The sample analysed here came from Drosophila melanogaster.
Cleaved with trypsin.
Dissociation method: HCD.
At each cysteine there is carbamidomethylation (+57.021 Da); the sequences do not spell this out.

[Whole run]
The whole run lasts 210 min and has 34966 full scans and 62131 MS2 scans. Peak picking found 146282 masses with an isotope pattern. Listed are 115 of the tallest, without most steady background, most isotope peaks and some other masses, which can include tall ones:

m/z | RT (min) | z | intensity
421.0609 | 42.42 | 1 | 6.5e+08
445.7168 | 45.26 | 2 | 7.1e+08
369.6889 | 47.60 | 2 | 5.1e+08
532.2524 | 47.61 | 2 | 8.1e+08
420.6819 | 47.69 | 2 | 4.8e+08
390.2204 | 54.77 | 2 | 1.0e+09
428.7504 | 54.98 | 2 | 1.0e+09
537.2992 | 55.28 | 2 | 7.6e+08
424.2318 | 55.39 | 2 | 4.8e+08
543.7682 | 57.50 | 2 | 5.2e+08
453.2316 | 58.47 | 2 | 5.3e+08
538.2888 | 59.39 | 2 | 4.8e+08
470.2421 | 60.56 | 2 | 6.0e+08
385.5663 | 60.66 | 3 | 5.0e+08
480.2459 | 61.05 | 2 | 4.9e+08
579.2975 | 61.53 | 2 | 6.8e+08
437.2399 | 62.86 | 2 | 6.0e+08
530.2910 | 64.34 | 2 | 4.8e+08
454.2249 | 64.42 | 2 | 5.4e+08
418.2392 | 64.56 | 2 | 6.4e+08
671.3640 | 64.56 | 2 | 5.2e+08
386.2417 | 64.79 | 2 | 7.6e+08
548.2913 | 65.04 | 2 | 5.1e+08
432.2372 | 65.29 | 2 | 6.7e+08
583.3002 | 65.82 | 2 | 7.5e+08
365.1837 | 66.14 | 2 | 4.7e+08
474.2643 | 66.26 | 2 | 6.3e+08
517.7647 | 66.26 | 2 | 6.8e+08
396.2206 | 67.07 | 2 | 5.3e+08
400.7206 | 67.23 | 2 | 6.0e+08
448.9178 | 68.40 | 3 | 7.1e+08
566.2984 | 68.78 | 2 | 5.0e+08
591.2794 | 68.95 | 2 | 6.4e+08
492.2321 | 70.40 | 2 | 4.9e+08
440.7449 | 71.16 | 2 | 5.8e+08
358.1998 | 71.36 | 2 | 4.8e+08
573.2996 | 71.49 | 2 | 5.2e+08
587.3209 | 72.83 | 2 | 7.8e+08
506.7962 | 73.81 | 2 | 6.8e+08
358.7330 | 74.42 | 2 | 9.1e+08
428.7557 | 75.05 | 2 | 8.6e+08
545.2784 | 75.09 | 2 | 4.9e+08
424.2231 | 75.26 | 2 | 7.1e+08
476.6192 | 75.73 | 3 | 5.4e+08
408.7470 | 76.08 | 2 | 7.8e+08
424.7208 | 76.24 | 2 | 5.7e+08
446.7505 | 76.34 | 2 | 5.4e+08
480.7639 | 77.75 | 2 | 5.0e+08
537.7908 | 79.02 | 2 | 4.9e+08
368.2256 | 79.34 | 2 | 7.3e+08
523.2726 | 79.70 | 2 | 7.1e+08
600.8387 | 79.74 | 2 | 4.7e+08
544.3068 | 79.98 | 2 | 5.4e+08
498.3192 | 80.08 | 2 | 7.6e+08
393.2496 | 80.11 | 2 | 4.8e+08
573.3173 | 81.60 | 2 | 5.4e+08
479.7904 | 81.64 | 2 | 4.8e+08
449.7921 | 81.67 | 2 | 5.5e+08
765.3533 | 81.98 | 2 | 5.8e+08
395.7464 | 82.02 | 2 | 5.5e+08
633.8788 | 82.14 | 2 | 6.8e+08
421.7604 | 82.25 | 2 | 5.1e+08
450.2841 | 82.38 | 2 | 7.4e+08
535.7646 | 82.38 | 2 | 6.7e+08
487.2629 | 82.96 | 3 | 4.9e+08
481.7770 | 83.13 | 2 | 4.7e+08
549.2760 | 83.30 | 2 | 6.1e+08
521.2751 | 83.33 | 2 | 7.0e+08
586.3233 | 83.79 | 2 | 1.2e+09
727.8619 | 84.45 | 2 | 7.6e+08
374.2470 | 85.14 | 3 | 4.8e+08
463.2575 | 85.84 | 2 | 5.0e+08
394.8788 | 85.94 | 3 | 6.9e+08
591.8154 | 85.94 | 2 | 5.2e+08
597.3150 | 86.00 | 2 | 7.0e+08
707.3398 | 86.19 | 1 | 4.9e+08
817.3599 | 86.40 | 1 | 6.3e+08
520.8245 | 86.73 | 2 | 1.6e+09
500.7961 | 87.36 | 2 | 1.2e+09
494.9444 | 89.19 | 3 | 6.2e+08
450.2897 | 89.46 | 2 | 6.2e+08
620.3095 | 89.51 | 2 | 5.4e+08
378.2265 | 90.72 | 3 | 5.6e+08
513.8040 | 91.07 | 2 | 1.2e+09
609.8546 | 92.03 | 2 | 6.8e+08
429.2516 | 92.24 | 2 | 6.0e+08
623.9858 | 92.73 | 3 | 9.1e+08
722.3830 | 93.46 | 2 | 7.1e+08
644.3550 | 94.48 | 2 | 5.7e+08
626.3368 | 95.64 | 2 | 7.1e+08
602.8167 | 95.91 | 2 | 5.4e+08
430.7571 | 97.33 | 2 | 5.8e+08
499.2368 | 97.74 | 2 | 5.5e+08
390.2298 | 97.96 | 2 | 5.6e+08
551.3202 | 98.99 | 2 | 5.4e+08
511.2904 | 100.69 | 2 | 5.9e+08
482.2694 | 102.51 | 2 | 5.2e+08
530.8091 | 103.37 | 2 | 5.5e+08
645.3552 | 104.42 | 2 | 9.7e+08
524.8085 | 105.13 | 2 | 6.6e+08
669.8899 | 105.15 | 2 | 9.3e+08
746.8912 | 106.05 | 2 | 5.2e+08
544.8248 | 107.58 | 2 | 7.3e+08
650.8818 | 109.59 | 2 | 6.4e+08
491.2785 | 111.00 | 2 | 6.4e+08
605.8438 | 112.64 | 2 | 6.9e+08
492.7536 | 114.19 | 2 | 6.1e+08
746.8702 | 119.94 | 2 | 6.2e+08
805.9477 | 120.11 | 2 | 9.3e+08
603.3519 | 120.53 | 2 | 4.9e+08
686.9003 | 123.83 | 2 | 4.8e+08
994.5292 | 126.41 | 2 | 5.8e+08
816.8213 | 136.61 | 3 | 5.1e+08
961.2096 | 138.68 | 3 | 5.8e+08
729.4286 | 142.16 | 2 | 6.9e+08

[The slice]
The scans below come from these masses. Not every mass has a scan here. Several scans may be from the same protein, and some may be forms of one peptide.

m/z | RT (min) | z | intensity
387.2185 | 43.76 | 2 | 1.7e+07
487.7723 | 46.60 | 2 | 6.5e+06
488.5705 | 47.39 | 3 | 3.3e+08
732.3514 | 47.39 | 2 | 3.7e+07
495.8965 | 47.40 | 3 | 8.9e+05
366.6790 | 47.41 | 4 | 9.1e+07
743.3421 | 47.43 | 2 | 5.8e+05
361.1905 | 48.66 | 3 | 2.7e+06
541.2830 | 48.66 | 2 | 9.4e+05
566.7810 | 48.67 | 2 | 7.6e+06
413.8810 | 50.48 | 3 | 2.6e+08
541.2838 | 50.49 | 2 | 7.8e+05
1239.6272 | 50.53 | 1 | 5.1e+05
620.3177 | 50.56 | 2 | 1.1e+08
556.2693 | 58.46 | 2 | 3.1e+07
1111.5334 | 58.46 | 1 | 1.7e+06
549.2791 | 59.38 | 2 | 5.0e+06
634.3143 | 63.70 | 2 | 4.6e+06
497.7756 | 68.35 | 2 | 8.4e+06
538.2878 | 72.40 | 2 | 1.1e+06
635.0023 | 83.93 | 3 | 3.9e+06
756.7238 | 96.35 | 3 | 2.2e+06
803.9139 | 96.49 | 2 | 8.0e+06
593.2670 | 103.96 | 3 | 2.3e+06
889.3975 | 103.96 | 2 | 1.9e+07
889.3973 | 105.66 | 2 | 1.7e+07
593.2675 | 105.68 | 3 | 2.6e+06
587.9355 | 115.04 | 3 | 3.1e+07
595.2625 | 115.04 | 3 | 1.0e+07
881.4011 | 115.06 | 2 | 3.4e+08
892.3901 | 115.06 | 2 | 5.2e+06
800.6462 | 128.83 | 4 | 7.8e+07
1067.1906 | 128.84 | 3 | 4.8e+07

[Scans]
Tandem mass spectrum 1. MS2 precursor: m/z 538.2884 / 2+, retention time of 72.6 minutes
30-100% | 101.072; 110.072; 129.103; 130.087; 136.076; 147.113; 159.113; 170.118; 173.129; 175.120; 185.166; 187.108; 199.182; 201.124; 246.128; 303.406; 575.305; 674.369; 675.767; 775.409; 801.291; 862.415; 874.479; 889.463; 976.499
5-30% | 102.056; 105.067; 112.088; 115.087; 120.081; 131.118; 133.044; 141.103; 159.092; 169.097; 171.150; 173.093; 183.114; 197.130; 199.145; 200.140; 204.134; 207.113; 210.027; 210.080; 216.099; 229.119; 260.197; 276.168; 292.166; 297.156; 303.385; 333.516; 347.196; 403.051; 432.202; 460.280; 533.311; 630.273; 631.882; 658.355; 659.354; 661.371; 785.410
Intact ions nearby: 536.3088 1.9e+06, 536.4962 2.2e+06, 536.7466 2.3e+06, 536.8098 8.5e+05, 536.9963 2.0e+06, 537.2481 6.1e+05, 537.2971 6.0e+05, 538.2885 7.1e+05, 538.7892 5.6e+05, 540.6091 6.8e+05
Peak identities: [(101.072, "immonium Q"), (102.056, "immonium E"), (129.103, "y1-H2O+"), (130.087, "y1-NH3+"), (147.113, "y1+"), (159.113, "a2+"), (169.097, "b2-H2O+"), (187.108, "b2+"), (260.197, "y2+"), (460.280, "y4+"), (575.305, "y5+"), (674.369, "y6+"), (785.410, "y7-NH3+"), (889.463, "y8+"), (976.499, "y9+")]
Potential peptides:
- VSSQVDAEIK	very high
Protein: ATP synthase subunit d, mitochondrial (ATPsynD, Q24251)

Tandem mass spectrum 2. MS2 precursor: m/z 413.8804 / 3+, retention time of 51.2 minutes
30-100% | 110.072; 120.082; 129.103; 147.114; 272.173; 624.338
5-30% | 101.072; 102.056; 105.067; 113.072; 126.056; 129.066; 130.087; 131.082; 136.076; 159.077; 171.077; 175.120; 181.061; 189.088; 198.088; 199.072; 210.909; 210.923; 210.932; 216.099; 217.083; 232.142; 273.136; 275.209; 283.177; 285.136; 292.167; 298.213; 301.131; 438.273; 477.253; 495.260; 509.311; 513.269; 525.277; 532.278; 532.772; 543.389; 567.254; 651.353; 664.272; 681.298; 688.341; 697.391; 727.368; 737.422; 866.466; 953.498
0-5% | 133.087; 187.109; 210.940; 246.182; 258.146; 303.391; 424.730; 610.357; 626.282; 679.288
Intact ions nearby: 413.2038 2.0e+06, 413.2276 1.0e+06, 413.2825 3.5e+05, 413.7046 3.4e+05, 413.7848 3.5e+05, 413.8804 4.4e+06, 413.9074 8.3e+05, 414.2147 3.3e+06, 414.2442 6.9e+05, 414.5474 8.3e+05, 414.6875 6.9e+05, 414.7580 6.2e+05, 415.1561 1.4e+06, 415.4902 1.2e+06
Peak identities: [(101.072, "immonium Q"), (102.056, "immonium E"), (129.103, "y1-H2O+"), (130.087, "y1-NH3+"), (131.082, "a2+"), (136.076, "immonium Y"), (147.114, "y1+"), (159.077, "b2+"), (275.209, "y2+"), (424.730, "y7-H2O++"), (438.273, "y3+"), (477.253, "y8++"), (509.311, "y4+"), (532.278, "y9-H2O++"), (532.772, "y9-NH3++"), (624.338, "y5+"), (737.422, "y6+"), (866.466, "y7+"), (953.498, "y8+")]
Potential peptides:
- ASQSEIDAYKK	very high
Protein: ATP synthase subunit d, mitochondrial (ATPsynD, Q24251)

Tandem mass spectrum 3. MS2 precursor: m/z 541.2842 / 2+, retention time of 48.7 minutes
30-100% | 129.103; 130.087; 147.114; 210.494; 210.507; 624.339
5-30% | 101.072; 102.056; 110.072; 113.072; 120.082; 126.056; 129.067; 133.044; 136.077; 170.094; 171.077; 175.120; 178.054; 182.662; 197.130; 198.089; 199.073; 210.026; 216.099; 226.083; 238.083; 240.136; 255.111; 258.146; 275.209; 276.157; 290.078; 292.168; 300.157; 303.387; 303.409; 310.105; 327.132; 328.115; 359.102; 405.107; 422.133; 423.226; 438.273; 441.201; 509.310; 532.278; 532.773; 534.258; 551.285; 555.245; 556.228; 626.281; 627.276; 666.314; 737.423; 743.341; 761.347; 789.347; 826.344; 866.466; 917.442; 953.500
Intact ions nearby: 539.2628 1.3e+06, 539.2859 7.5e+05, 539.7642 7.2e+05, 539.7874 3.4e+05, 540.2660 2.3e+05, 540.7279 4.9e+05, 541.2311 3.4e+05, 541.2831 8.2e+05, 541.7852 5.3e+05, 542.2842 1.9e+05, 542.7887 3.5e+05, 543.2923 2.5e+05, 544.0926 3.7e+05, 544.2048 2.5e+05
Against scan 2, this peptide measures about 158.07 Da lighter. The peaks in common include that scan's y1+, y2+, y3+, y4+, y5+, y6+, y7+ and y8+.
Peak identities: [(101.072, "a1+"), (102.056, "immonium E"), (129.103, "y1-H2O+"), (130.087, "y1-NH3+"), (136.077, "immonium Y"), (147.114, "y1+"), (198.089, "b2-H2O+"), (199.073, "b2-NH3+"), (216.099, "b2+"), (275.209, "y2+"), (292.168, "int. YK"), (300.157, "int. IDA"), (327.132, "b3-H2O+"), (328.115, "b3-NH3+"), (438.273, "y3+"), (441.201, "b4-NH3+"), (509.310, "y4+"), (532.278, "precursor-H2O++"), (532.773, "precursor-NH3++"), (555.245, "b5-H2O+"), (556.228, "b5-NH3+"), (624.339, "y5+"), (626.281, "b6-H2O+"), (737.423, "y6+"), (789.347, "b7-H2O+"), (866.466, "y7+"), (917.442, "b8-H2O+"), (953.500, "y8+")]
Potential peptides:
- QSEIDAYKK	very high
Protein: ATP synthase subunit d, mitochondrial (ATPsynD, Q24251)

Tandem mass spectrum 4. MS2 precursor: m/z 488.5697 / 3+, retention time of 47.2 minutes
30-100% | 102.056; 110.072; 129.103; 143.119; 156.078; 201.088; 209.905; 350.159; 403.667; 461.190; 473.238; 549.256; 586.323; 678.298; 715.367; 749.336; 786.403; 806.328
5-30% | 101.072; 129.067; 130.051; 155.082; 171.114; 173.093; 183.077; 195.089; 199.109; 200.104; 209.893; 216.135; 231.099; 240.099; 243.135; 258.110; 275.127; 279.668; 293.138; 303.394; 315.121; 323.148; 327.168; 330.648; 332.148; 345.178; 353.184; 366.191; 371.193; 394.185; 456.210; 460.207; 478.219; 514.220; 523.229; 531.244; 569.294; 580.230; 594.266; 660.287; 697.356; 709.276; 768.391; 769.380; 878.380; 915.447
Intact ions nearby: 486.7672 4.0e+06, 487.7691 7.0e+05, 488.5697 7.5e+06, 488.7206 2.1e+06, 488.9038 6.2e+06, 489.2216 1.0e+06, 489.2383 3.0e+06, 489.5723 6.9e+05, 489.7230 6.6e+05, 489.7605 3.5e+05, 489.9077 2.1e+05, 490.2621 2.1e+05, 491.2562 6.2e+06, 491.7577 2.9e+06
Peak identities: [(101.072, "immonium Q"), (102.056, "immonium E"), (110.072, "immonium H"), (156.078, "y1+"), (173.093, "b3++"), (183.077, "int. EA-H2O"), (195.089, "int. GH"), (199.109, "b2-NH3+"), (200.104, "int. AQ"), (201.088, "int. EA"), (216.135, "b2+"), (231.099, "y4-NH3++"), (240.099, "int. EQ-H2O"), (243.135, "int. LE"), (258.110, "int. EQ"), (275.127, "y2-H2O+"), (293.138, "y2+"), (323.148, "int. QGH"), (327.168, "b3-H2O+"), (330.648, "y6-H2O++"), (332.148, "y3-H2O+"), (345.178, "b3+"), (350.159, "y3+"), (353.184, "int. EQL-H2O"), (371.193, "int. EQL"), (394.185, "int. AQGH"), (456.210, "b4-NH3+"), (460.207, "y4-H2O+"), (461.190, "y4-NH3+"), (473.238, "b4+"), (478.219, "y4+"), (549.256, "y5+"), (569.294, "b5-NH3+"), (586.323, "b5+"), (660.287, "y6-H2O+"), (678.298, "y6+"), (697.356, "b6-H2O+"), (715.367, "b6+"), (749.336, "y7+"), (768.391, "b7-H2O+"), (769.380, "b7-NH3+"), (786.403, "b7+"), (878.380, "y8+"), (915.447, "b8+")]
Potential peptides:
- SKEQLEAEAQGHH	very high
Protein: ATP synthase subunit d, mitochondrial (ATPsynD, Q24251)

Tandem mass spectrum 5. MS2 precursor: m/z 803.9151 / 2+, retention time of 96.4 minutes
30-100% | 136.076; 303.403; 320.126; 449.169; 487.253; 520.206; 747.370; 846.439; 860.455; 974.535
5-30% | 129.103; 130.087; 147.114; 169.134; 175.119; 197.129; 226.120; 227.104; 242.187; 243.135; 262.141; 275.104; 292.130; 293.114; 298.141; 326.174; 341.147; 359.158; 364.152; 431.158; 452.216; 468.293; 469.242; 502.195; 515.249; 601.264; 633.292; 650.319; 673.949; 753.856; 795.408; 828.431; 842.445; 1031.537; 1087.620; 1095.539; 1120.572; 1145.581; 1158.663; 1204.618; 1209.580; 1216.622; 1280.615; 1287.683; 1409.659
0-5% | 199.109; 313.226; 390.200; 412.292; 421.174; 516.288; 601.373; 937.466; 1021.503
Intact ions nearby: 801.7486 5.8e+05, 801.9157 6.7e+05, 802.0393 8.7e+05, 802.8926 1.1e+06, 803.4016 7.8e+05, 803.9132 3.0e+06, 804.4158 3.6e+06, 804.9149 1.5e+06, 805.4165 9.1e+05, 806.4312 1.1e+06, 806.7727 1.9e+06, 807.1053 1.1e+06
Peak identities: [(129.103, "y1-H2O+"), (130.087, "y1-NH3+"), (136.076, "immonium Y"), (147.114, "y1+"), (169.134, "int. VP-CO"), (197.129, "int. VP"), (226.120, "int. PQ"), (242.187, "int. LK"), (262.141, "y2+"), (275.104, "int. YE-H2O"), (292.130, "a2+"), (293.114, "int. YE"), (313.226, "int. ALK"), (320.126, "b2+"), (341.147, "int. PQD"), (364.152, "int. YEA"), (390.200, "y3+"), (412.292, "int. ALKV"), (421.174, "a3+"), (431.158, "b3-H2O+"), (449.169, "b3+"), (469.242, "y4-H2O+"), (487.253, "y4+"), (502.195, "b4-H2O+"), (520.206, "b4+"), (601.264, "int. PYPQD"), (633.292, "b5+"), (650.319, "y5+"), (747.370, "y6+"), (828.431, "y7-H2O+"), (842.445, "b7-H2O+"), (846.439, "y7+"), (860.455, "b7+"), (974.535, "y8+"), (1087.620, "y9+"), (1120.572, "b9+"), (1158.663, "y10+")]
Potential peptides:
- (fo)-QYEALKVPYPQDK	high
Protein: ATP synthase subunit d, mitochondrial (ATPsynD, Q24251)

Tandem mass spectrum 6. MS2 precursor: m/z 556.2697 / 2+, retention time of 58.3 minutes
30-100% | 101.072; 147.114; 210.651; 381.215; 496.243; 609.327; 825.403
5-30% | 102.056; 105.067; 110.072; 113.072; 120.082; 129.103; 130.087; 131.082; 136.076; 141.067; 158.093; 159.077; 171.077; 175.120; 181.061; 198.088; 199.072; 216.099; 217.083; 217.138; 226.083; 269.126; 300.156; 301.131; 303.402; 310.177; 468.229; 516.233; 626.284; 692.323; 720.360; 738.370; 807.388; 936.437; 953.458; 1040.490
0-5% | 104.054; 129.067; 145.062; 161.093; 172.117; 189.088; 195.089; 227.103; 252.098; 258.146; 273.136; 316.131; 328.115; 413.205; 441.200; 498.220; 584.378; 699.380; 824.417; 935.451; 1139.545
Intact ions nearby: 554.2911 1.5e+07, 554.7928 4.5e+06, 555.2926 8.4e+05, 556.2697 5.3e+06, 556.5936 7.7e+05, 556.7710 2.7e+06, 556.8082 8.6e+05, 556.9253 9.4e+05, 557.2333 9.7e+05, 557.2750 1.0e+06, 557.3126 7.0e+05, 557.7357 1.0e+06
Against scan 2, the neutral mass is about 128.09 Da lighter. The peaks in common include scan 2's b2+ and y1+. Shifted by that mass: that scan's y3+ to 310.177 (y2+ here), y4+ to 381.215 (y3+ here), y5+ to 496.243 (y4+ here), y6+ to 609.327 (y5+ here), y7+ to 738.370 (y6+ here).
Peak identities: [(101.072, "immonium Q"), (102.056, "immonium E"), (129.103, "y1-H2O+"), (130.087, "y1-NH3+"), (131.082, "a2+"), (136.076, "immonium Y"), (141.067, "b2-H2O+"), (147.114, "y1+"), (159.077, "b2+"), (189.088, "int. SE-CO"), (198.088, "int. SQ-H2O"), (199.072, "int. SE-H2O"), (216.099, "int. SQ"), (217.083, "int. SE"), (269.126, "b3-H2O+"), (300.156, "int. IDA"), (310.177, "y2+"), (381.215, "y3+"), (413.205, "y7++"), (468.229, "y8-H2O++"), (496.243, "y4+"), (609.327, "y5+"), (720.360, "y6-H2O+"), (738.370, "y6+"), (807.388, "y7-H2O+"), (825.403, "y7+"), (935.451, "y8-H2O+"), (936.437, "y8-NH3+"), (953.458, "y8+"), (1040.490, "y9+")]
Potential peptides:
- ASQSEIDAYK	very high
Protein: ATP synthase subunit d, mitochondrial (ATPsynD, Q24251)

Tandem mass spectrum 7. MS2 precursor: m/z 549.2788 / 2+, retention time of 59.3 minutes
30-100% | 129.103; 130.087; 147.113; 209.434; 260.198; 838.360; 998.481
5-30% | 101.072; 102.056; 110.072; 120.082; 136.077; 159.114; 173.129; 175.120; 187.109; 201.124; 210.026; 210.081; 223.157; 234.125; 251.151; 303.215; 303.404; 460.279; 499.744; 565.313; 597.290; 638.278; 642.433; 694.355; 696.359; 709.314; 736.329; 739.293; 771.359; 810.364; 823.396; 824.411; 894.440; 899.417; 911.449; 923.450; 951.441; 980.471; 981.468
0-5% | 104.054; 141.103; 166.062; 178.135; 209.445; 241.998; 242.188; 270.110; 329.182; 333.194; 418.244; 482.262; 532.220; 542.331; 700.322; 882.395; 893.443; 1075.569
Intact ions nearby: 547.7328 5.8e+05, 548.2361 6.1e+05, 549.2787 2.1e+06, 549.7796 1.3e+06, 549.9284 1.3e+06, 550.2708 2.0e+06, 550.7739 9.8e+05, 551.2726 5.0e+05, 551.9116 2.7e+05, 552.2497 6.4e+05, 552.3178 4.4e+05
Compared with scan 1, the neutral mass is about 21.98 Da heavier. The peaks in common include that scan's b2+, y1+, y2+ and y4+. Shifted by that mass: that scan's y5+ to 597.290, y6+ to 696.359, y8+ to 911.449, y9+ to 998.481.
Peak identities: [(101.072, "immonium Q"), (102.056, "immonium E"), (129.103, "y1-H2O+"), (130.087, "y1-NH3+"), (147.113, "y1+"), (159.114, "a2+"), (187.109, "b2+"), (242.188, "y2-H2O+"), (260.198, "y2+"), (460.279, "y4+"), (499.744, "y9++"), (597.290, "y5+"), (638.278, "b6+"), (696.359, "y6+"), (709.314, "b7+"), (810.364, "a8+"), (824.411, "y7+"), (838.360, "b8+"), (893.443, "y8-H2O+"), (894.440, "y8-H2O+ 13C"), (911.449, "y8+"), (923.450, "a9+"), (951.441, "b9+"), (980.471, "y9-H2O+"), (998.481, "y9+")]
Potential peptides:
- VSSQVDAEIK plus a sodium ion in place of a proton (+21.982 Da), site not determined	high
Protein: ATP synthase subunit d, mitochondrial (ATPsynD, Q24251)

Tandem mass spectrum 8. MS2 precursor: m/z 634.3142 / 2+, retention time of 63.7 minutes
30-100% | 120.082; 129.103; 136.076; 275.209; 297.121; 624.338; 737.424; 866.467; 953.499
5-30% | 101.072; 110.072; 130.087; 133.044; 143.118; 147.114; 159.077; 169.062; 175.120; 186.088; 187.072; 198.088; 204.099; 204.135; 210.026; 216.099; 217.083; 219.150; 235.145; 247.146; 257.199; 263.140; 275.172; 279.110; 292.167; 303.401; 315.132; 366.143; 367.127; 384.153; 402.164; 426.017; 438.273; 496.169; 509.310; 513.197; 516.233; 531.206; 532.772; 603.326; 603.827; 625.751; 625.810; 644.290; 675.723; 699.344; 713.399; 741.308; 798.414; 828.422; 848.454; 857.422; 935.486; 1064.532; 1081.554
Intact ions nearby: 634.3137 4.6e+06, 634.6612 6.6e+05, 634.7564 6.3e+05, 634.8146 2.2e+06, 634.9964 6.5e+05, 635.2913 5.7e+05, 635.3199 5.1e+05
Relative to scan 2, this peptide measures about 27.99 Da heavier. The peaks in common include scan 2's y1+, y2+, y3+, y4+, y5+, y6+, y7+ and y8+. Moved by the same mass: that scan's b2+ to 187.072.
Peak identities: [(101.072, "immonium Q"), (129.103, "y1-H2O+"), (130.087, "y1-NH3+"), (136.076, "immonium Y"), (147.114, "y1+"), (159.077, "a2+"), (169.062, "b2-H2O+"), (187.072, "b2+"), (198.088, "int. SQ-H2O"), (216.099, "int. SQ"), (217.083, "int. SE"), (257.199, "y2-H2O+"), (275.209, "y2+"), (292.167, "int. YK"), (297.121, "b3-H2O+"), (315.132, "b3+"), (384.153, "b4-H2O+"), (402.164, "b4+"), (438.273, "y3+"), (509.310, "y4+"), (513.197, "b5-H2O+"), (531.206, "b5+"), (532.772, "y9-NH3++"), (624.338, "y5+"), (644.290, "b6+"), (737.424, "y6+"), (741.308, "b7-H2O+"), (848.454, "y7-H2O+"), (866.467, "y7+"), (935.486, "y8-H2O+"), (953.499, "y8+"), (1064.532, "y9-NH3+"), (1081.554, "y9+")]
Potential peptides:
- (fo)-ASQSEIDAYKK	high
Protein: ATP synthase subunit d, mitochondrial (ATPsynD, Q24251)

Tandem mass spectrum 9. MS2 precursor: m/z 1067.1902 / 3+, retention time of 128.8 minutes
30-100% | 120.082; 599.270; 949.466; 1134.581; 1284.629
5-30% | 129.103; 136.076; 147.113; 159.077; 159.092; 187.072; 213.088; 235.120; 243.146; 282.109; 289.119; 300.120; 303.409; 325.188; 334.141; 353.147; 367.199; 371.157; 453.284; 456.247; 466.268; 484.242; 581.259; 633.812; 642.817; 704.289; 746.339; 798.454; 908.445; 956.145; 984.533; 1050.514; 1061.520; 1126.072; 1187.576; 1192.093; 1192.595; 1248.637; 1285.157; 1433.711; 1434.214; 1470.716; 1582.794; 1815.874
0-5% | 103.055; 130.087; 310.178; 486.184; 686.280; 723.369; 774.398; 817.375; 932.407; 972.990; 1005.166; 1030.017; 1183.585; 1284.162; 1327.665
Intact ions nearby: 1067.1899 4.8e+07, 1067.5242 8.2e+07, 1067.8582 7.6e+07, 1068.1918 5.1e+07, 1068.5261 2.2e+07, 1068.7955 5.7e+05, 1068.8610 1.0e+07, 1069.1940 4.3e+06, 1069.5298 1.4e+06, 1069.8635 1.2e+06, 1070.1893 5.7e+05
Peak identities: [(120.082, "immonium F"), (129.103, "y1-H2O+"), (130.087, "y1-NH3+"), (136.076, "immonium Y"), (147.113, "y1+"), (159.077, "a2+"), (159.092, "immonium W"), (187.072, "b2+"), (213.088, "int. PD"), (235.120, "int. PH"), (243.146, "int. NK"), (282.109, "int. PDS-H2O"), (300.120, "int. PDS"), (310.178, "y2+"), (325.188, "int. PLN"), (334.141, "b3+"), (367.199, "y3+"), (371.157, "int. PDSA"), (453.284, "int. PLNK"), (466.268, "y4+"), (484.242, "int. PDSAL"), (599.270, "int. PDSALD"), (633.812, "y11-H2O++"), (642.817, "y11++"), (686.280, "b7-H2O+"), (704.289, "b7+"), (723.369, "y6+"), (817.375, "b8+"), (908.445, "y15++"), (932.407, "b9+"), (949.466, "y8+"), (956.145, "y25+++"), (1005.166, "y26+++"), (1050.514, "y9+"), (1061.520, "precursor-NH3+++"), (1126.072, "y19-NH3++"), (1134.581, "y19++"), (1183.585, "y20-NH3++"), (1187.576, "y10+"), (1192.093, "y20++"), (1192.595, "y20++ 13C"), (1248.637, "y21++"), (1284.162, "y22++"), (1284.629, "y11+"), (1327.665, "y23++"), (1433.711, "y25++"), (1434.214, "y25++ 13C"), (1470.716, "y12+"), (1582.794, "b15+"), (1815.874, "y15+")]
Potential peptides:
- DAFPDSALDPLNKPTFWPHTPEEQVGYK	very high
Protein: ATP synthase subunit d, mitochondrial (ATPsynD, Q24251)

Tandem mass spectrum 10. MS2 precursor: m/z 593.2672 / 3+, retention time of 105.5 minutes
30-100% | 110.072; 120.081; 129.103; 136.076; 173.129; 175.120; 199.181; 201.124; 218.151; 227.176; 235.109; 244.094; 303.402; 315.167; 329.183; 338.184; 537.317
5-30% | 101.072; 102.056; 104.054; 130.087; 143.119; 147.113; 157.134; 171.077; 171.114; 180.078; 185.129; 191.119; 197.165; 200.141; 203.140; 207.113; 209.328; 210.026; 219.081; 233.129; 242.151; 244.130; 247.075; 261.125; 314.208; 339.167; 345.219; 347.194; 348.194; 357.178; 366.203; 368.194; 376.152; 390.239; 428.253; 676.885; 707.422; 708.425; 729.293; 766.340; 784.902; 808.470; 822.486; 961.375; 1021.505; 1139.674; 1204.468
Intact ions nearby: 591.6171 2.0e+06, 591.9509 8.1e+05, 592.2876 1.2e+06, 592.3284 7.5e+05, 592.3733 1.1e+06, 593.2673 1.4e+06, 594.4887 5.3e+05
Peak identities: [(101.072, "immonium Q"), (102.056, "immonium E"), (104.054, "immonium M"), (136.076, "immonium Y"), (173.129, "a2+"), (175.120, "y1+"), (201.124, "b2+"), (314.208, "b3+"), (338.184, "y2+"), (376.152, "int. PYD"), (729.293, "y5+"), (766.340, "y6-CH4SO+"), (961.375, "y7+"), (1204.468, "y9+")]
Potential peptides:
- SLLPYDQMTM(ox)EDYR	very high
Protein: ATP synthase subunit d, mitochondrial (ATPsynD, Q24251)

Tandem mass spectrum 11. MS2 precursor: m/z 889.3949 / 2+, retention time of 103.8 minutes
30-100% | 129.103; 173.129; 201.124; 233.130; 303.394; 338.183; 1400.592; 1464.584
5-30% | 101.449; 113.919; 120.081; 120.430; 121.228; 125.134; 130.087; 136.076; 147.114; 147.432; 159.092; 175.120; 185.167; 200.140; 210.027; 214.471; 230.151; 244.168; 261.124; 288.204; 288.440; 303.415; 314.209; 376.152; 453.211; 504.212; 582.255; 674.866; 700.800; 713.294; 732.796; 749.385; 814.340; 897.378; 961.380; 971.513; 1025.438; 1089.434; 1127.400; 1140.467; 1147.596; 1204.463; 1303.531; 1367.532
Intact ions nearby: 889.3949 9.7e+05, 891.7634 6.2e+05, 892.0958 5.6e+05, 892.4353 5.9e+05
Same neutral mass as scan 10, at another charge, but 2 min earlier. A modification may sit on another residue here, which would move the fragments between the two sites. Shared peaks include scan 10's b2+, b3+, y1+, y2+, y7+ and y9+.
Peak identities: [(136.076, "immonium Y"), (173.129, "a2+"), (175.120, "y1+"), (201.124, "b2+"), (233.130, "int. PY-CO"), (261.124, "int. PY"), (314.209, "b3+"), (338.183, "y2+"), (376.152, "int. PYD"), (453.211, "y3+"), (504.212, "int. PYDQ"), (582.255, "y4+"), (700.800, "y11-CH4SO++"), (713.294, "y5+"), (732.796, "y11++"), (814.340, "y6+"), (897.378, "y7-CH4SO+"), (961.380, "y7+"), (1025.438, "y8-CH4SO+"), (1089.434, "y8+"), (1140.467, "y9-CH4SO+"), (1204.463, "y9+"), (1303.531, "y10-CH4SO+"), (1367.532, "y10+"), (1400.592, "y11-CH4SO+"), (1464.584, "y11+")]
Potential peptides:
- SLLPYDQM(ox)TMEDYR	very high
Protein: ATP synthase subunit d, mitochondrial (ATPsynD, Q24251)

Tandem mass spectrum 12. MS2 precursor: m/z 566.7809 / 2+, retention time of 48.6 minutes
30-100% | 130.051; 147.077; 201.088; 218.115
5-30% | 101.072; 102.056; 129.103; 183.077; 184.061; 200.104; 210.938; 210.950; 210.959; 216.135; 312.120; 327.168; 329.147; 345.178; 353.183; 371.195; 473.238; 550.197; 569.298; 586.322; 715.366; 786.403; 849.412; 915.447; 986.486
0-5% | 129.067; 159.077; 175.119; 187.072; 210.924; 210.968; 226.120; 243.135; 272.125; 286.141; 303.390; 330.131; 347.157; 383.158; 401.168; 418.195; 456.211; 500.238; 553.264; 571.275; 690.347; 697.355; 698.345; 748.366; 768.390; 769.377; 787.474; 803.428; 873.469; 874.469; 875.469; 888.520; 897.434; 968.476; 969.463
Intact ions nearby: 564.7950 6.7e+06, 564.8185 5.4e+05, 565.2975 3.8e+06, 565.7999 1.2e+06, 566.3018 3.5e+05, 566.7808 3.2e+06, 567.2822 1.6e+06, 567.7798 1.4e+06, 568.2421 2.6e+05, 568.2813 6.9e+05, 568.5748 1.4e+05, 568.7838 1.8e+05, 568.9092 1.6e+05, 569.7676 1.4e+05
Against scan 4, this peptide measures about 331.14 Da lighter. The peaks in common include scan 4's b2+, b3+, b4+, b5+, b6+, b7+ and b8+. Moved by the same mass: that scan's y4+ to 147.077 (y1+ here), y5+ to 218.115 (y2+ here), y6+ to 347.157 (y3+ here), y7+ to 418.195 (y4+ here).
Peak identities: [(101.072, "immonium Q"), (102.056, "immonium E"), (129.067, "y1-H2O+"), (130.051, "y1-NH3+"), (147.077, "y1+"), (200.104, "y2-H2O+"), (201.088, "y2-NH3+"), (216.135, "b2+"), (218.115, "y2+"), (243.135, "int. LE"), (272.125, "int. AEA"), (327.168, "b3-H2O+"), (329.147, "y3-H2O+"), (330.131, "y3-NH3+"), (345.178, "b3+"), (347.157, "y3+"), (353.183, "int. EQL-H2O"), (371.195, "int. EQL"), (401.168, "y4-NH3+"), (418.195, "y4+"), (456.211, "b4-NH3+"), (473.238, "b4+"), (500.238, "int. EQLE"), (569.298, "b5-NH3+"), (586.322, "b5+"), (697.355, "b6-H2O+"), (698.345, "b6-NH3+"), (715.366, "b6+"), (768.390, "b7-H2O+"), (769.377, "b7-NH3+"), (786.403, "b7+"), (897.434, "b8-H2O+"), (915.447, "b8+"), (968.476, "b9-H2O+"), (969.463, "b9-NH3+"), (986.486, "b9+")]
Potential peptides:
- SKEQLEAEAQ	very high
Protein: ATP synthase subunit d, mitochondrial (ATPsynD, Q24251)

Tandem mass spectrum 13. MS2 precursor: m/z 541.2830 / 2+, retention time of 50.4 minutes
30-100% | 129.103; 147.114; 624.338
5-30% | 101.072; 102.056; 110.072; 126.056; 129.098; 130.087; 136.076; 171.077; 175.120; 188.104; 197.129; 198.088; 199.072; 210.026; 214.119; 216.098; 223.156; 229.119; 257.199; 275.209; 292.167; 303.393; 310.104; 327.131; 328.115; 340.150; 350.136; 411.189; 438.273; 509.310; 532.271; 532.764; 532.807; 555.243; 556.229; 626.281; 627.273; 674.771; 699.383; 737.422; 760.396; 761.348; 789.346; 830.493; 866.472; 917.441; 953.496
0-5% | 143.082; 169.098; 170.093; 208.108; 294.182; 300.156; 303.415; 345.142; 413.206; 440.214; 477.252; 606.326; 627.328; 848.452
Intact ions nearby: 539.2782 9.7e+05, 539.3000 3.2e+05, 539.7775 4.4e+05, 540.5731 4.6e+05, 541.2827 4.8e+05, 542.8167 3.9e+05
Same precursor as scan 3, but 2 min later. Recurring here: that scan's y1+, y2+, y3+, y4+, y5+, y6+, y7+ and y8+.
Peak identities: [(101.072, "a1+"), (102.056, "immonium E"), (129.103, "y1-H2O+"), (130.087, "y1-NH3+"), (136.076, "immonium Y"), (147.114, "y1+"), (188.104, "a2+"), (198.088, "b2-H2O+"), (199.072, "b2-NH3+"), (216.098, "b2+"), (229.119, "int. ID"), (257.199, "y2-H2O+"), (275.209, "y2+"), (292.167, "int. YK"), (300.156, "int. IDA"), (327.131, "b3-H2O+"), (328.115, "b3-NH3+"), (345.142, "b3+"), (350.136, "int. DAY"), (438.273, "y3+"), (440.214, "b4-H2O+"), (477.252, "y8++"), (509.310, "y4+"), (532.764, "precursor-NH3++"), (555.243, "b5-H2O+"), (556.229, "b5-NH3+"), (606.326, "y5-H2O+"), (624.338, "y5+"), (626.281, "b6-H2O+"), (737.422, "y6+"), (789.346, "b7-H2O+"), (848.452, "y7-H2O+"), (866.472, "y7+"), (917.441, "b8-H2O+"), (953.496, "y8+")]
Potential peptides:
- QSEIDAYKK	very high
Protein: ATP synthase subunit d, mitochondrial (ATPsynD, Q24251)

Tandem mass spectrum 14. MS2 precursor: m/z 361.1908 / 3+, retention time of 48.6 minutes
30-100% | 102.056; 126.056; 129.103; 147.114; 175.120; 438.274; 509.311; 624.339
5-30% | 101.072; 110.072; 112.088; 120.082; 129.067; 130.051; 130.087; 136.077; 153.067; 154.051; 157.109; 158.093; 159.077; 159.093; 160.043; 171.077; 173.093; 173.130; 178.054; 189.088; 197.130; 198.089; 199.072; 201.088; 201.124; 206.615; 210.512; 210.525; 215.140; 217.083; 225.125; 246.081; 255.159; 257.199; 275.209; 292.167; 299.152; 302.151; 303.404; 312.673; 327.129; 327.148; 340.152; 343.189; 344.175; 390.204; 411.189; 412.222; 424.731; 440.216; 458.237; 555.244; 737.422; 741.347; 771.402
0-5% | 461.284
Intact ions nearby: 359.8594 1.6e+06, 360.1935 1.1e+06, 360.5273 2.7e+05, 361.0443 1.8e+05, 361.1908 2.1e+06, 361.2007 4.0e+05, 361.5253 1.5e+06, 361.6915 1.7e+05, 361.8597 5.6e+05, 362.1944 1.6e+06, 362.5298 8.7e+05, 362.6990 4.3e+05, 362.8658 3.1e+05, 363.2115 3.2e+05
The same neutral mass as scan 13, in a different charge state, but 2 min earlier. Shared peaks include that scan's y1+, y2+, y3+, y4+, y5+ and y6+.
Peak identities: [(101.072, "a1+"), (102.056, "immonium E"), (129.103, "y1-H2O+"), (130.087, "y1-NH3+"), (136.077, "immonium Y"), (147.114, "y1+"), (198.089, "b2-H2O+"), (199.072, "b2-NH3+"), (255.159, "y4++"), (257.199, "y2-H2O+"), (275.209, "y2+"), (312.673, "y5++"), (327.129, "b3-H2O+"), (424.731, "y7-H2O++"), (438.274, "y3+"), (440.216, "b4-H2O+"), (509.311, "y4+"), (555.244, "b5-H2O+"), (624.339, "y5+"), (737.422, "y6+")]
Potential peptides:
- QSEIDAYKK	very high
Protein: ATP synthase subunit d, mitochondrial (ATPsynD, Q24251)

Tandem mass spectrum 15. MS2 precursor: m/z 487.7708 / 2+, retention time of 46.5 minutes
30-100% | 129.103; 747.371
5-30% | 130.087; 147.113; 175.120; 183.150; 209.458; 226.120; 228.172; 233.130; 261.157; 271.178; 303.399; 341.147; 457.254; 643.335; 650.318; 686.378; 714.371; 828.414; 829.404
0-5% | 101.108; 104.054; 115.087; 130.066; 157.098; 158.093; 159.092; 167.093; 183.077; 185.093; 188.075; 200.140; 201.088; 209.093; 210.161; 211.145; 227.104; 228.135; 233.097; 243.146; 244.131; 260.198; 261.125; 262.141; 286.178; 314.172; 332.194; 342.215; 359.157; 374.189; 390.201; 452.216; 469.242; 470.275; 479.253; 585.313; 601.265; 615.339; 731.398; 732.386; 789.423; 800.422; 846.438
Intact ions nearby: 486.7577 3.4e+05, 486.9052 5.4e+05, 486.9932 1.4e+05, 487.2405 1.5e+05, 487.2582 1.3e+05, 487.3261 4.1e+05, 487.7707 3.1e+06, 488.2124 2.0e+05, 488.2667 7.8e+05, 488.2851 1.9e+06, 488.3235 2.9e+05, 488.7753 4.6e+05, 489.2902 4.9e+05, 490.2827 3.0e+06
Relative to scan 5, the neutral mass is about 632.29 Da lighter. Shared peaks include that scan's y1+, y2+, y3+, y5+, y6+ and y7+. Shifted by that mass: that scan's b7+ to 228.172 (b2+ here).
Peak identities: [(101.108, "a1+"), (129.103, "y1-H2O+"), (130.087, "y1-NH3+"), (147.113, "y1+"), (210.161, "b2-H2O+"), (211.145, "b2-NH3+"), (228.172, "b2+"), (244.131, "y4++"), (262.141, "y2+"), (341.147, "int. PQD"), (374.189, "y6++"), (390.201, "y3+"), (469.242, "y4-H2O+"), (470.275, "b4-H2O+"), (479.253, "precursor-NH3++"), (601.265, "int. PYPQD"), (650.318, "y5+"), (747.371, "y6+"), (846.438, "y7+")]
Potential peptides:
- KVPYPQDK	very high
Protein: ATP synthase subunit d, mitochondrial (ATPsynD, Q24251)

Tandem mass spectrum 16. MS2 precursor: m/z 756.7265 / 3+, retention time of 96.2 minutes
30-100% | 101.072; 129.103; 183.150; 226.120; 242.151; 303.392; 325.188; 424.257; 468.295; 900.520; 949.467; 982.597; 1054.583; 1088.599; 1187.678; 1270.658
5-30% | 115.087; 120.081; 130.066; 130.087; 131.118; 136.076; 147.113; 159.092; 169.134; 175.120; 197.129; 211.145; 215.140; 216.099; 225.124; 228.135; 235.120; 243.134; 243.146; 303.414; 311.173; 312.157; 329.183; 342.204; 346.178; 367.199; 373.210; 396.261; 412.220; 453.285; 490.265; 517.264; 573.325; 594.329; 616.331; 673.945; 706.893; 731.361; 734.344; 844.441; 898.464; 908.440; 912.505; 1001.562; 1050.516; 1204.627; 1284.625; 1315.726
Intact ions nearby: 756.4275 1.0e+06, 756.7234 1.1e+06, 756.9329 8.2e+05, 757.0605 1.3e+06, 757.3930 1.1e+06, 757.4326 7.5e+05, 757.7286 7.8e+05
Relative to scan 9, the neutral mass is about 931.39 Da lighter. Recurring here: that scan's y1+, y3+, y8+, y9+, y11+ and y15++.
Peak identities: [(101.072, "immonium Q"), (120.081, "immonium F"), (129.103, "y1-H2O+"), (130.087, "y1-NH3+"), (136.076, "immonium Y"), (147.113, "y1+"), (159.092, "immonium W"), (183.150, "a2+"), (211.145, "b2+"), (225.124, "y4-NH3++"), (325.188, "b3+"), (346.178, "int. PTF"), (367.199, "y3+"), (453.285, "b4+"), (594.329, "y5+"), (908.440, "y15++"), (949.467, "y8+"), (1050.516, "y9+"), (1284.625, "y11+")]
Potential peptides:
- PLNKPTFWPHTPEEQVGYK	very high
Protein: ATP synthase subunit d, mitochondrial (ATPsynD, Q24251)

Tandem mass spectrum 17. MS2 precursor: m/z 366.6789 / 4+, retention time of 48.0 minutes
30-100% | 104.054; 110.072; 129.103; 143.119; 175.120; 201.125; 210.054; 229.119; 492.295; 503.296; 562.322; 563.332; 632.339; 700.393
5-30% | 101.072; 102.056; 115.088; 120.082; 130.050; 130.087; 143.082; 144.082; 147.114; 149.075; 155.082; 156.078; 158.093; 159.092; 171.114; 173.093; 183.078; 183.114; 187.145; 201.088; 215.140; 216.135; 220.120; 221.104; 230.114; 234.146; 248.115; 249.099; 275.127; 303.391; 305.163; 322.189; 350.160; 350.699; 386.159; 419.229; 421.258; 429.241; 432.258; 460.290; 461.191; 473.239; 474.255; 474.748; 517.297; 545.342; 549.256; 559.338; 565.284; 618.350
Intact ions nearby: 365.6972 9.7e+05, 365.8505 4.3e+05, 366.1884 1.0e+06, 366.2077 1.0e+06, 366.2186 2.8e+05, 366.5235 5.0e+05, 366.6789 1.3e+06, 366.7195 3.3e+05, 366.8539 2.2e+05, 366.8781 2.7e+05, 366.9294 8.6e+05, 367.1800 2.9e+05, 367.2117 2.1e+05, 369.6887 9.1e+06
The same neutral mass as scan 4, at another charge. The peaks in common include that scan's b2+, b3++, b4+, y1+, y3+ and y5+.
Peak identities: [(101.072, "immonium Q"), (102.056, "immonium E"), (110.072, "immonium H"), (156.078, "y1+"), (173.093, "b3++"), (216.135, "b2+"), (275.127, "y2-H2O+"), (350.160, "y3+"), (461.191, "y4-NH3+"), (473.239, "b4+"), (549.256, "y5+")]
Potential peptides:
- SKEQLEAEAQGHH	high
Protein: ATP synthase subunit d, mitochondrial (ATPsynD, Q24251)

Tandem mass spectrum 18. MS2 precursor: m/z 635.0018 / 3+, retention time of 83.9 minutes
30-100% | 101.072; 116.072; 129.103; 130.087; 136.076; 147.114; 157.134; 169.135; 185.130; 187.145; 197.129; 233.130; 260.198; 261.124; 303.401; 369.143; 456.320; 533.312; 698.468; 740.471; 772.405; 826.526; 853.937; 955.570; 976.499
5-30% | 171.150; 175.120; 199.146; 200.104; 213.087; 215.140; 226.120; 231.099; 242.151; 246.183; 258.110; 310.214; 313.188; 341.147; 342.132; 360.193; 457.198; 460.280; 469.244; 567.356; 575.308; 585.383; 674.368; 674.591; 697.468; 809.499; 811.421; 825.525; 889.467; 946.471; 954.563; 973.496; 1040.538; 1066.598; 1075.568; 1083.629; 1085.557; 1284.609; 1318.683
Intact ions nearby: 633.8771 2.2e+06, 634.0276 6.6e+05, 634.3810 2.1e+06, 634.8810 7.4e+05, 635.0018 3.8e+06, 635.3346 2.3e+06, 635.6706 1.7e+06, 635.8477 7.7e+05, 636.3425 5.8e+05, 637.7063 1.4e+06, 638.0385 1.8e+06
Compared with scan 1, the neutral mass is about 827.42 Da heavier. Recurring here: scan 1's y1+, y2+, y4+, y5+, y6+, y8+ and y9+.
Peak identities: [(101.072, "immonium Q"), (129.103, "y1-H2O+"), (130.087, "y1-NH3+"), (136.076, "immonium Y"), (147.114, "y1+"), (169.135, "a2+"), (197.129, "b2+"), (260.198, "y2+"), (341.147, "int. PQD"), (360.193, "b3+"), (460.280, "y4+"), (469.244, "int. PQDK"), (575.308, "y5+"), (674.368, "y6+"), (772.405, "y14++"), (853.937, "y15++"), (889.467, "y8+"), (976.499, "y9+"), (1075.568, "y10+"), (1318.683, "y12+")]
Potential peptides:
- VPYPQDKVSSQVDAEIK	very high
Protein: ATP synthase subunit d, mitochondrial (ATPsynD, Q24251)
Further peaks fit a co-eluting peptide: LAQEQIQPLVK (2+, m/z 633.88): b2+ 185.130, y2+ 246.183, b3+ 313.188, y4+ 456.320, y6+ 697.468, y7+ 825.525, y8+ 954.563

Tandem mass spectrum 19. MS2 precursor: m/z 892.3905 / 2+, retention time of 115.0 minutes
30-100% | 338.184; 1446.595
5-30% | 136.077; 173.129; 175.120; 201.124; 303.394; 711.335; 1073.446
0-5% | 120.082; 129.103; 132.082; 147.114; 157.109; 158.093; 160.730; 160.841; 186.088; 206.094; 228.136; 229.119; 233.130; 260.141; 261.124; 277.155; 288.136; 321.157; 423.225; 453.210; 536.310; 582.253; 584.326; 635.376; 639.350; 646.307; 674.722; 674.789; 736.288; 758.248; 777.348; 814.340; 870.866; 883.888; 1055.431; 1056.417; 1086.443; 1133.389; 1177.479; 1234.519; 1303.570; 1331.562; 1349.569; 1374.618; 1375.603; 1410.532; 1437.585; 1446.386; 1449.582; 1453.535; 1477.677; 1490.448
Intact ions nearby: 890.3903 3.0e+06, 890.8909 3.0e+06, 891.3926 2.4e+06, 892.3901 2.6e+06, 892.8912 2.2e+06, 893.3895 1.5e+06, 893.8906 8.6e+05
Relative to scan 10, the neutral mass is about 5.99 Da heavier. Recurring here: scan 10's b2+, y1+ and y2+.
Peak identities: [(136.077, "immonium Y"), (157.109, "y1-H2O+"), (158.093, "y1-NH3+"), (173.129, "a2+"), (175.120, "y1+"), (201.124, "b2+"), (233.130, "int. PY-CO"), (261.124, "int. PY"), (321.157, "y2-NH3+"), (338.184, "y2+"), (453.210, "y3+"), (582.253, "y4+"), (711.335, "b6+"), (814.340, "y6+"), (1055.431, "y8-H2O+"), (1056.417, "y8-NH3+"), (1073.446, "y8+"), (1303.570, "a11+"), (1331.562, "b11+"), (1446.595, "b12+"), (1453.535, "y11-NH3+")]
Potential peptides:
- SLLPYDQMTMEDYR with a sodium ion in place of a proton (+21.982 Da) (unlocalised)	high
Protein: ATP synthase subunit d, mitochondrial (ATPsynD, Q24251)

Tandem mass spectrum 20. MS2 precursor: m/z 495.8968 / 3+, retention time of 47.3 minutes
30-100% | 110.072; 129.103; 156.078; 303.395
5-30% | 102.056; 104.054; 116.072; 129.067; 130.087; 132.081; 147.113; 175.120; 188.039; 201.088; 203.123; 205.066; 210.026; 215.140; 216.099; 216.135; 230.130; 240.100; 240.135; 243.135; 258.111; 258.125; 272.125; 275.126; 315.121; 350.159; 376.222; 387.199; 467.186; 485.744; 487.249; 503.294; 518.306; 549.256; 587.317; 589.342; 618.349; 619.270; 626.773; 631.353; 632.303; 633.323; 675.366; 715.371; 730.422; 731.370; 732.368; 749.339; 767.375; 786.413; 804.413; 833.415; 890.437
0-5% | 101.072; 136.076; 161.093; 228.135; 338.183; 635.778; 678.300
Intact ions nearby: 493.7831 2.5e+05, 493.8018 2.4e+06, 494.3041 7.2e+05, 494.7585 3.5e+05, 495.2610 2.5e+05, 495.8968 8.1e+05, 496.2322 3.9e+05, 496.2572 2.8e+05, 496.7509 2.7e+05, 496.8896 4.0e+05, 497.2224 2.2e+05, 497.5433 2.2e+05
Against scan 4, the neutral mass is about 21.98 Da heavier. Recurring here: scan 4's b2+, b6+, y1+, y3+ and y5+.
Peak identities: [(101.072, "immonium Q"), (102.056, "immonium E"), (110.072, "immonium H"), (156.078, "y1+"), (216.135, "b2+"), (275.126, "y2-H2O+"), (350.159, "y3+"), (549.256, "y5+"), (626.773, "y11-H2O++"), (635.778, "y11++"), (715.371, "b6+")]
Potential peptides:
- SKEQLEAEAQGHH + a sodium ion in place of a proton (+21.982 Da) (site open)	high
Protein: ATP synthase subunit d, mitochondrial (ATPsynD, Q24251)

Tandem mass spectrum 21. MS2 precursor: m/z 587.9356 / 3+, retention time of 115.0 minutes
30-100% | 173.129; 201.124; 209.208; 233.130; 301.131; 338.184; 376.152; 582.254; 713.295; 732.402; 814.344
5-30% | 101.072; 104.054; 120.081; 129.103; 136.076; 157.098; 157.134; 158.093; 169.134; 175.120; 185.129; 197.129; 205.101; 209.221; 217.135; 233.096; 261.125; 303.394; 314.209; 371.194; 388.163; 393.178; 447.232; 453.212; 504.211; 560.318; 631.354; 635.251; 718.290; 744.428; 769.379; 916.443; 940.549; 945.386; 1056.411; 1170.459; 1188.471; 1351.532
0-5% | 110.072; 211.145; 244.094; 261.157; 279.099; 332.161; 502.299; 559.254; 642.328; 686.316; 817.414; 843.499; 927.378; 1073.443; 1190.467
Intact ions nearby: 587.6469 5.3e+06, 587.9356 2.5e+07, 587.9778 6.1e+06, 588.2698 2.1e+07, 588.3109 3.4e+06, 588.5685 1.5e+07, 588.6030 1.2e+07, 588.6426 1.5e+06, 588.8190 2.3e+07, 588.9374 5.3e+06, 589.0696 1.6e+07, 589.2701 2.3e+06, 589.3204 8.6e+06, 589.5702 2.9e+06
Against scan 11, the neutral mass is about 15.99 Da lighter. The peaks in common include that scan's b2+, b3+, y1+, y2+, y3+, y4+, y5+ and y6+. Shifted by that mass: scan 11's y7+ to 945.386, y8+ to 1073.443, y9+ to 1188.471, y10+ to 1351.532.
Peak identities: [(101.072, "immonium Q"), (104.054, "immonium M"), (136.076, "immonium Y"), (158.093, "y1-NH3+"), (173.129, "a2+"), (175.120, "y1+"), (201.124, "b2+"), (205.101, "int. MT-CO"), (211.145, "int. LP"), (233.096, "int. MT"), (233.130, "int. PY-CO"), (244.094, "int. DQ"), (261.125, "int. PY"), (279.099, "int. YD"), (314.209, "b3+"), (338.184, "y2+"), (376.152, "int. PYD"), (453.212, "y3+"), (504.211, "int. PYDQ"), (582.254, "y4+"), (635.251, "int. PYDQM"), (713.295, "y5+"), (814.344, "y6+"), (817.414, "b7+"), (927.378, "y7-H2O+"), (945.386, "y7+"), (1056.411, "y8-NH3+"), (1073.443, "y8+"), (1170.459, "y9-H2O+"), (1188.471, "y9+"), (1351.532, "y10+")]
Potential peptides:
- SLLPYDQMTMEDYR	very high
Protein: ATP synthase subunit d, mitochondrial (ATPsynD, Q24251)
Further peaks fit a co-eluting peptide: IAEKPDDFLTALNSAR (3+, m/z 587.65): b2+ 185.129, y4+ 447.232, y5+ 560.318, y6+ 631.354, y7+ 732.402, b7+ 769.379, b8+ 916.443

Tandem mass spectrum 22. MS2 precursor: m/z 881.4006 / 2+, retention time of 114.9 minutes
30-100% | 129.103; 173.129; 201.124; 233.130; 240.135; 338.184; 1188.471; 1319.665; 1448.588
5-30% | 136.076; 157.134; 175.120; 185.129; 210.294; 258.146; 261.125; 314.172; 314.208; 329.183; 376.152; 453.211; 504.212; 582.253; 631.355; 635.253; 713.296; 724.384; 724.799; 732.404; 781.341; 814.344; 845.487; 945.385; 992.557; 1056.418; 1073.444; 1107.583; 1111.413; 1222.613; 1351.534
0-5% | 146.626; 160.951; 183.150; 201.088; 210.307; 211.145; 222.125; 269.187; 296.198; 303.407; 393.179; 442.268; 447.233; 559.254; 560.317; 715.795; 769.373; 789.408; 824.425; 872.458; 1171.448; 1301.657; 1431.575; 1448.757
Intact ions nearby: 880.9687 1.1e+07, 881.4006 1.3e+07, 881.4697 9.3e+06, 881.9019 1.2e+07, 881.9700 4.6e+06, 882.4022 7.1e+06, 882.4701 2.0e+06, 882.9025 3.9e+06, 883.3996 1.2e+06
The same neutral mass as scan 21, at another charge and at about the same time. Recurring here: scan 21's y3+, y4+, y5+, y6+, y7+, y8+, y9+ and y10+.
Peak identities: [(136.076, "immonium Y"), (173.129, "a2+"), (175.120, "y1+"), (183.150, "int. LP-CO"), (201.124, "b2+"), (211.145, "int. LP"), (233.130, "int. PY-CO"), (261.125, "int. PY"), (296.198, "b3-H2O+"), (314.208, "b3+"), (338.184, "y2+"), (376.152, "int. PYD"), (453.211, "y3+"), (504.212, "int. PYDQ"), (582.253, "y4+"), (635.253, "int. PYDQM"), (713.296, "y5+"), (715.795, "y11-H2O++"), (724.799, "y11++"), (781.341, "y12++"), (814.344, "y6+"), (945.385, "y7+"), (1056.418, "y8-NH3+"), (1073.444, "y8+"), (1171.448, "y9-NH3+"), (1188.471, "y9+"), (1351.534, "y10+"), (1431.575, "y11-NH3+"), (1448.588, "y11+")]
Potential peptides:
- SLLPYDQMTMEDYR	very high
Protein: ATP synthase subunit d, mitochondrial (ATPsynD, Q24251)
Further peaks fit a co-eluting peptide: IAEKPDDFLTALNSAR (2+, m/z 880.97): b2+ 185.129, b3+ 314.172, b4+ 442.268, y4+ 447.233, y5+ 560.317, y6+ 631.355, y7+ 732.404, b7+ 769.373, y8+ 845.487, y9+ 992.557, y10+ 1107.583, y11+ 1222.613, y12+ 1319.665

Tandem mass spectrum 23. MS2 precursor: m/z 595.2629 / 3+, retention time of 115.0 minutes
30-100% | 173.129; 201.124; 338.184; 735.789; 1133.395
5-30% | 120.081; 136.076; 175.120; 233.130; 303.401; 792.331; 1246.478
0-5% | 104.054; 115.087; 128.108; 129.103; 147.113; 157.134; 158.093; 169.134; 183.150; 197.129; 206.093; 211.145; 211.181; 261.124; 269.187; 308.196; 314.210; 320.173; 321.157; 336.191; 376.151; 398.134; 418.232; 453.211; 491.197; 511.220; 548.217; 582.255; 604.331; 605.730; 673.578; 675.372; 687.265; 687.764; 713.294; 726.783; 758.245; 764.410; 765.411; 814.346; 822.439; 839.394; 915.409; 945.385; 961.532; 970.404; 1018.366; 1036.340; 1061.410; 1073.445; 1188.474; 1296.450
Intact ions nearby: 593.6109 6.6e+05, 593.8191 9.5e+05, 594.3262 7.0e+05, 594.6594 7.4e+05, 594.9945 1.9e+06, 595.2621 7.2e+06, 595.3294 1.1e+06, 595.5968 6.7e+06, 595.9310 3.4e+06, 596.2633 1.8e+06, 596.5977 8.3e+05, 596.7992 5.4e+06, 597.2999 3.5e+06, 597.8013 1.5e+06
The same neutral mass as scan 19, at another charge and at about the same time. The peaks in common include that scan's b2+, y1+, y2+, y3+, y4+, y6+ and y8+.
Peak identities: [(104.054, "immonium M"), (136.076, "immonium Y"), (158.093, "y1-NH3+"), (173.129, "a2+"), (175.120, "y1+"), (183.150, "int. LP-CO"), (201.124, "b2+"), (211.145, "int. LP"), (233.130, "int. PY-CO"), (261.124, "int. PY"), (314.210, "b3+"), (320.173, "y2-H2O+"), (321.157, "y2-NH3+"), (338.184, "y2+"), (398.134, "int. PYD(na)"), (453.211, "y3+"), (511.220, "int. LPYD(na)"), (582.255, "y4+"), (605.730, "y9++"), (687.265, "y10++"), (687.764, "y10++ 13C"), (713.294, "y5+"), (726.783, "y11-H2O++"), (735.789, "y11++"), (792.331, "y12++"), (814.346, "y6+"), (839.394, "b7+"), (945.385, "y7+"), (1073.445, "y8+")]
Potential peptides:
- SLLPYDQMTMEDYR + a sodium ion in place of a proton (+21.982 Da) (site open)	high
Protein: ATP synthase subunit d, mitochondrial (ATPsynD, Q24251)

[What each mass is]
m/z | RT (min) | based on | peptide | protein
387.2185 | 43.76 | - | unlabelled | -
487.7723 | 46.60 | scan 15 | KVPYPQDK | ATPsynD
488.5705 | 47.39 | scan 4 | SKEQLEAEAQGHH | ATPsynD
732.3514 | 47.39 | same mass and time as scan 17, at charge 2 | SKEQLEAEAQGHH | ATPsynD
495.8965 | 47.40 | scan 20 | SKEQLEAEAQGHH with a sodium ion in place of a proton (+21.982 Da) (unlocalised) | ATPsynD
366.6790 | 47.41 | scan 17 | SKEQLEAEAQGHH | ATPsynD
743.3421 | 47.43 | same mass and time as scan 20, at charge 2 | SKEQLEAEAQGHH with a sodium ion in place of a proton (+21.982 Da) (unlocalised) | ATPsynD
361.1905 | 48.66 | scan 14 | QSEIDAYKK | ATPsynD
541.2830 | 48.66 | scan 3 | QSEIDAYKK | ATPsynD
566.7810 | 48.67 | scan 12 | SKEQLEAEAQ | ATPsynD
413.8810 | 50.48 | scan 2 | ASQSEIDAYKK | ATPsynD
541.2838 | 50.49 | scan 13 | QSEIDAYKK | ATPsynD
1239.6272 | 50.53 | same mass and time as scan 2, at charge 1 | ASQSEIDAYKK | ATPsynD
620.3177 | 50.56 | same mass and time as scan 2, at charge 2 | ASQSEIDAYKK | ATPsynD
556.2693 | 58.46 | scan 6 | ASQSEIDAYK | ATPsynD
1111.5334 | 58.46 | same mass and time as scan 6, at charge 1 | ASQSEIDAYK | ATPsynD
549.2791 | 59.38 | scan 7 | VSSQVDAEIK with a sodium ion in place of a proton (+21.982 Da); the site is not settled | ATPsynD
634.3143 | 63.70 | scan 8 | (fo)-ASQSEIDAYKK | ATPsynD
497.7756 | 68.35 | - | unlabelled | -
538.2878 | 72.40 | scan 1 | VSSQVDAEIK | ATPsynD
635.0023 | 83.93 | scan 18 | VPYPQDKVSSQVDAEIK | ATPsynD
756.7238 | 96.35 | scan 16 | PLNKPTFWPHTPEEQVGYK | ATPsynD
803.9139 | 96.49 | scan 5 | (fo)-QYEALKVPYPQDK | ATPsynD
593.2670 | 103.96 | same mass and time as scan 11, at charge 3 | SLLPYDQM(ox)TMEDYR | ATPsynD
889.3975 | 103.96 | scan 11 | SLLPYDQM(ox)TMEDYR | ATPsynD
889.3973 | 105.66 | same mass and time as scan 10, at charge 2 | SLLPYDQMTM(ox)EDYR | ATPsynD
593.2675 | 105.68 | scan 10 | SLLPYDQMTM(ox)EDYR | ATPsynD
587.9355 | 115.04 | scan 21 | SLLPYDQMTMEDYR | ATPsynD
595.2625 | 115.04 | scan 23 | SLLPYDQMTMEDYR + a sodium ion in place of a proton (+21.982 Da) (site open) | ATPsynD
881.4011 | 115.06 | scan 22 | SLLPYDQMTMEDYR | ATPsynD
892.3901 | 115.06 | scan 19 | SLLPYDQMTMEDYR plus a sodium ion in place of a proton (+21.982 Da), site not determined | ATPsynD
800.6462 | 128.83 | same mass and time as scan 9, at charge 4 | DAFPDSALDPLNKPTFWPHTPEEQVGYK | ATPsynD
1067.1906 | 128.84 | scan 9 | DAFPDSALDPLNKPTFWPHTPEEQVGYK | ATPsynD

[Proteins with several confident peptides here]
- Scans 1, 2, 3, 4, 5, 6, 7, 8, 9, 10, 11, 12, 13, 14, 15, 16, 17, 18, 19, 20, 21, 22 and 23: 12 peptides of ATP synthase subunit d, mitochondrial (ATPsynD, Q24251). These scans cover residues 73-106 and 124-178 of its 178 residues.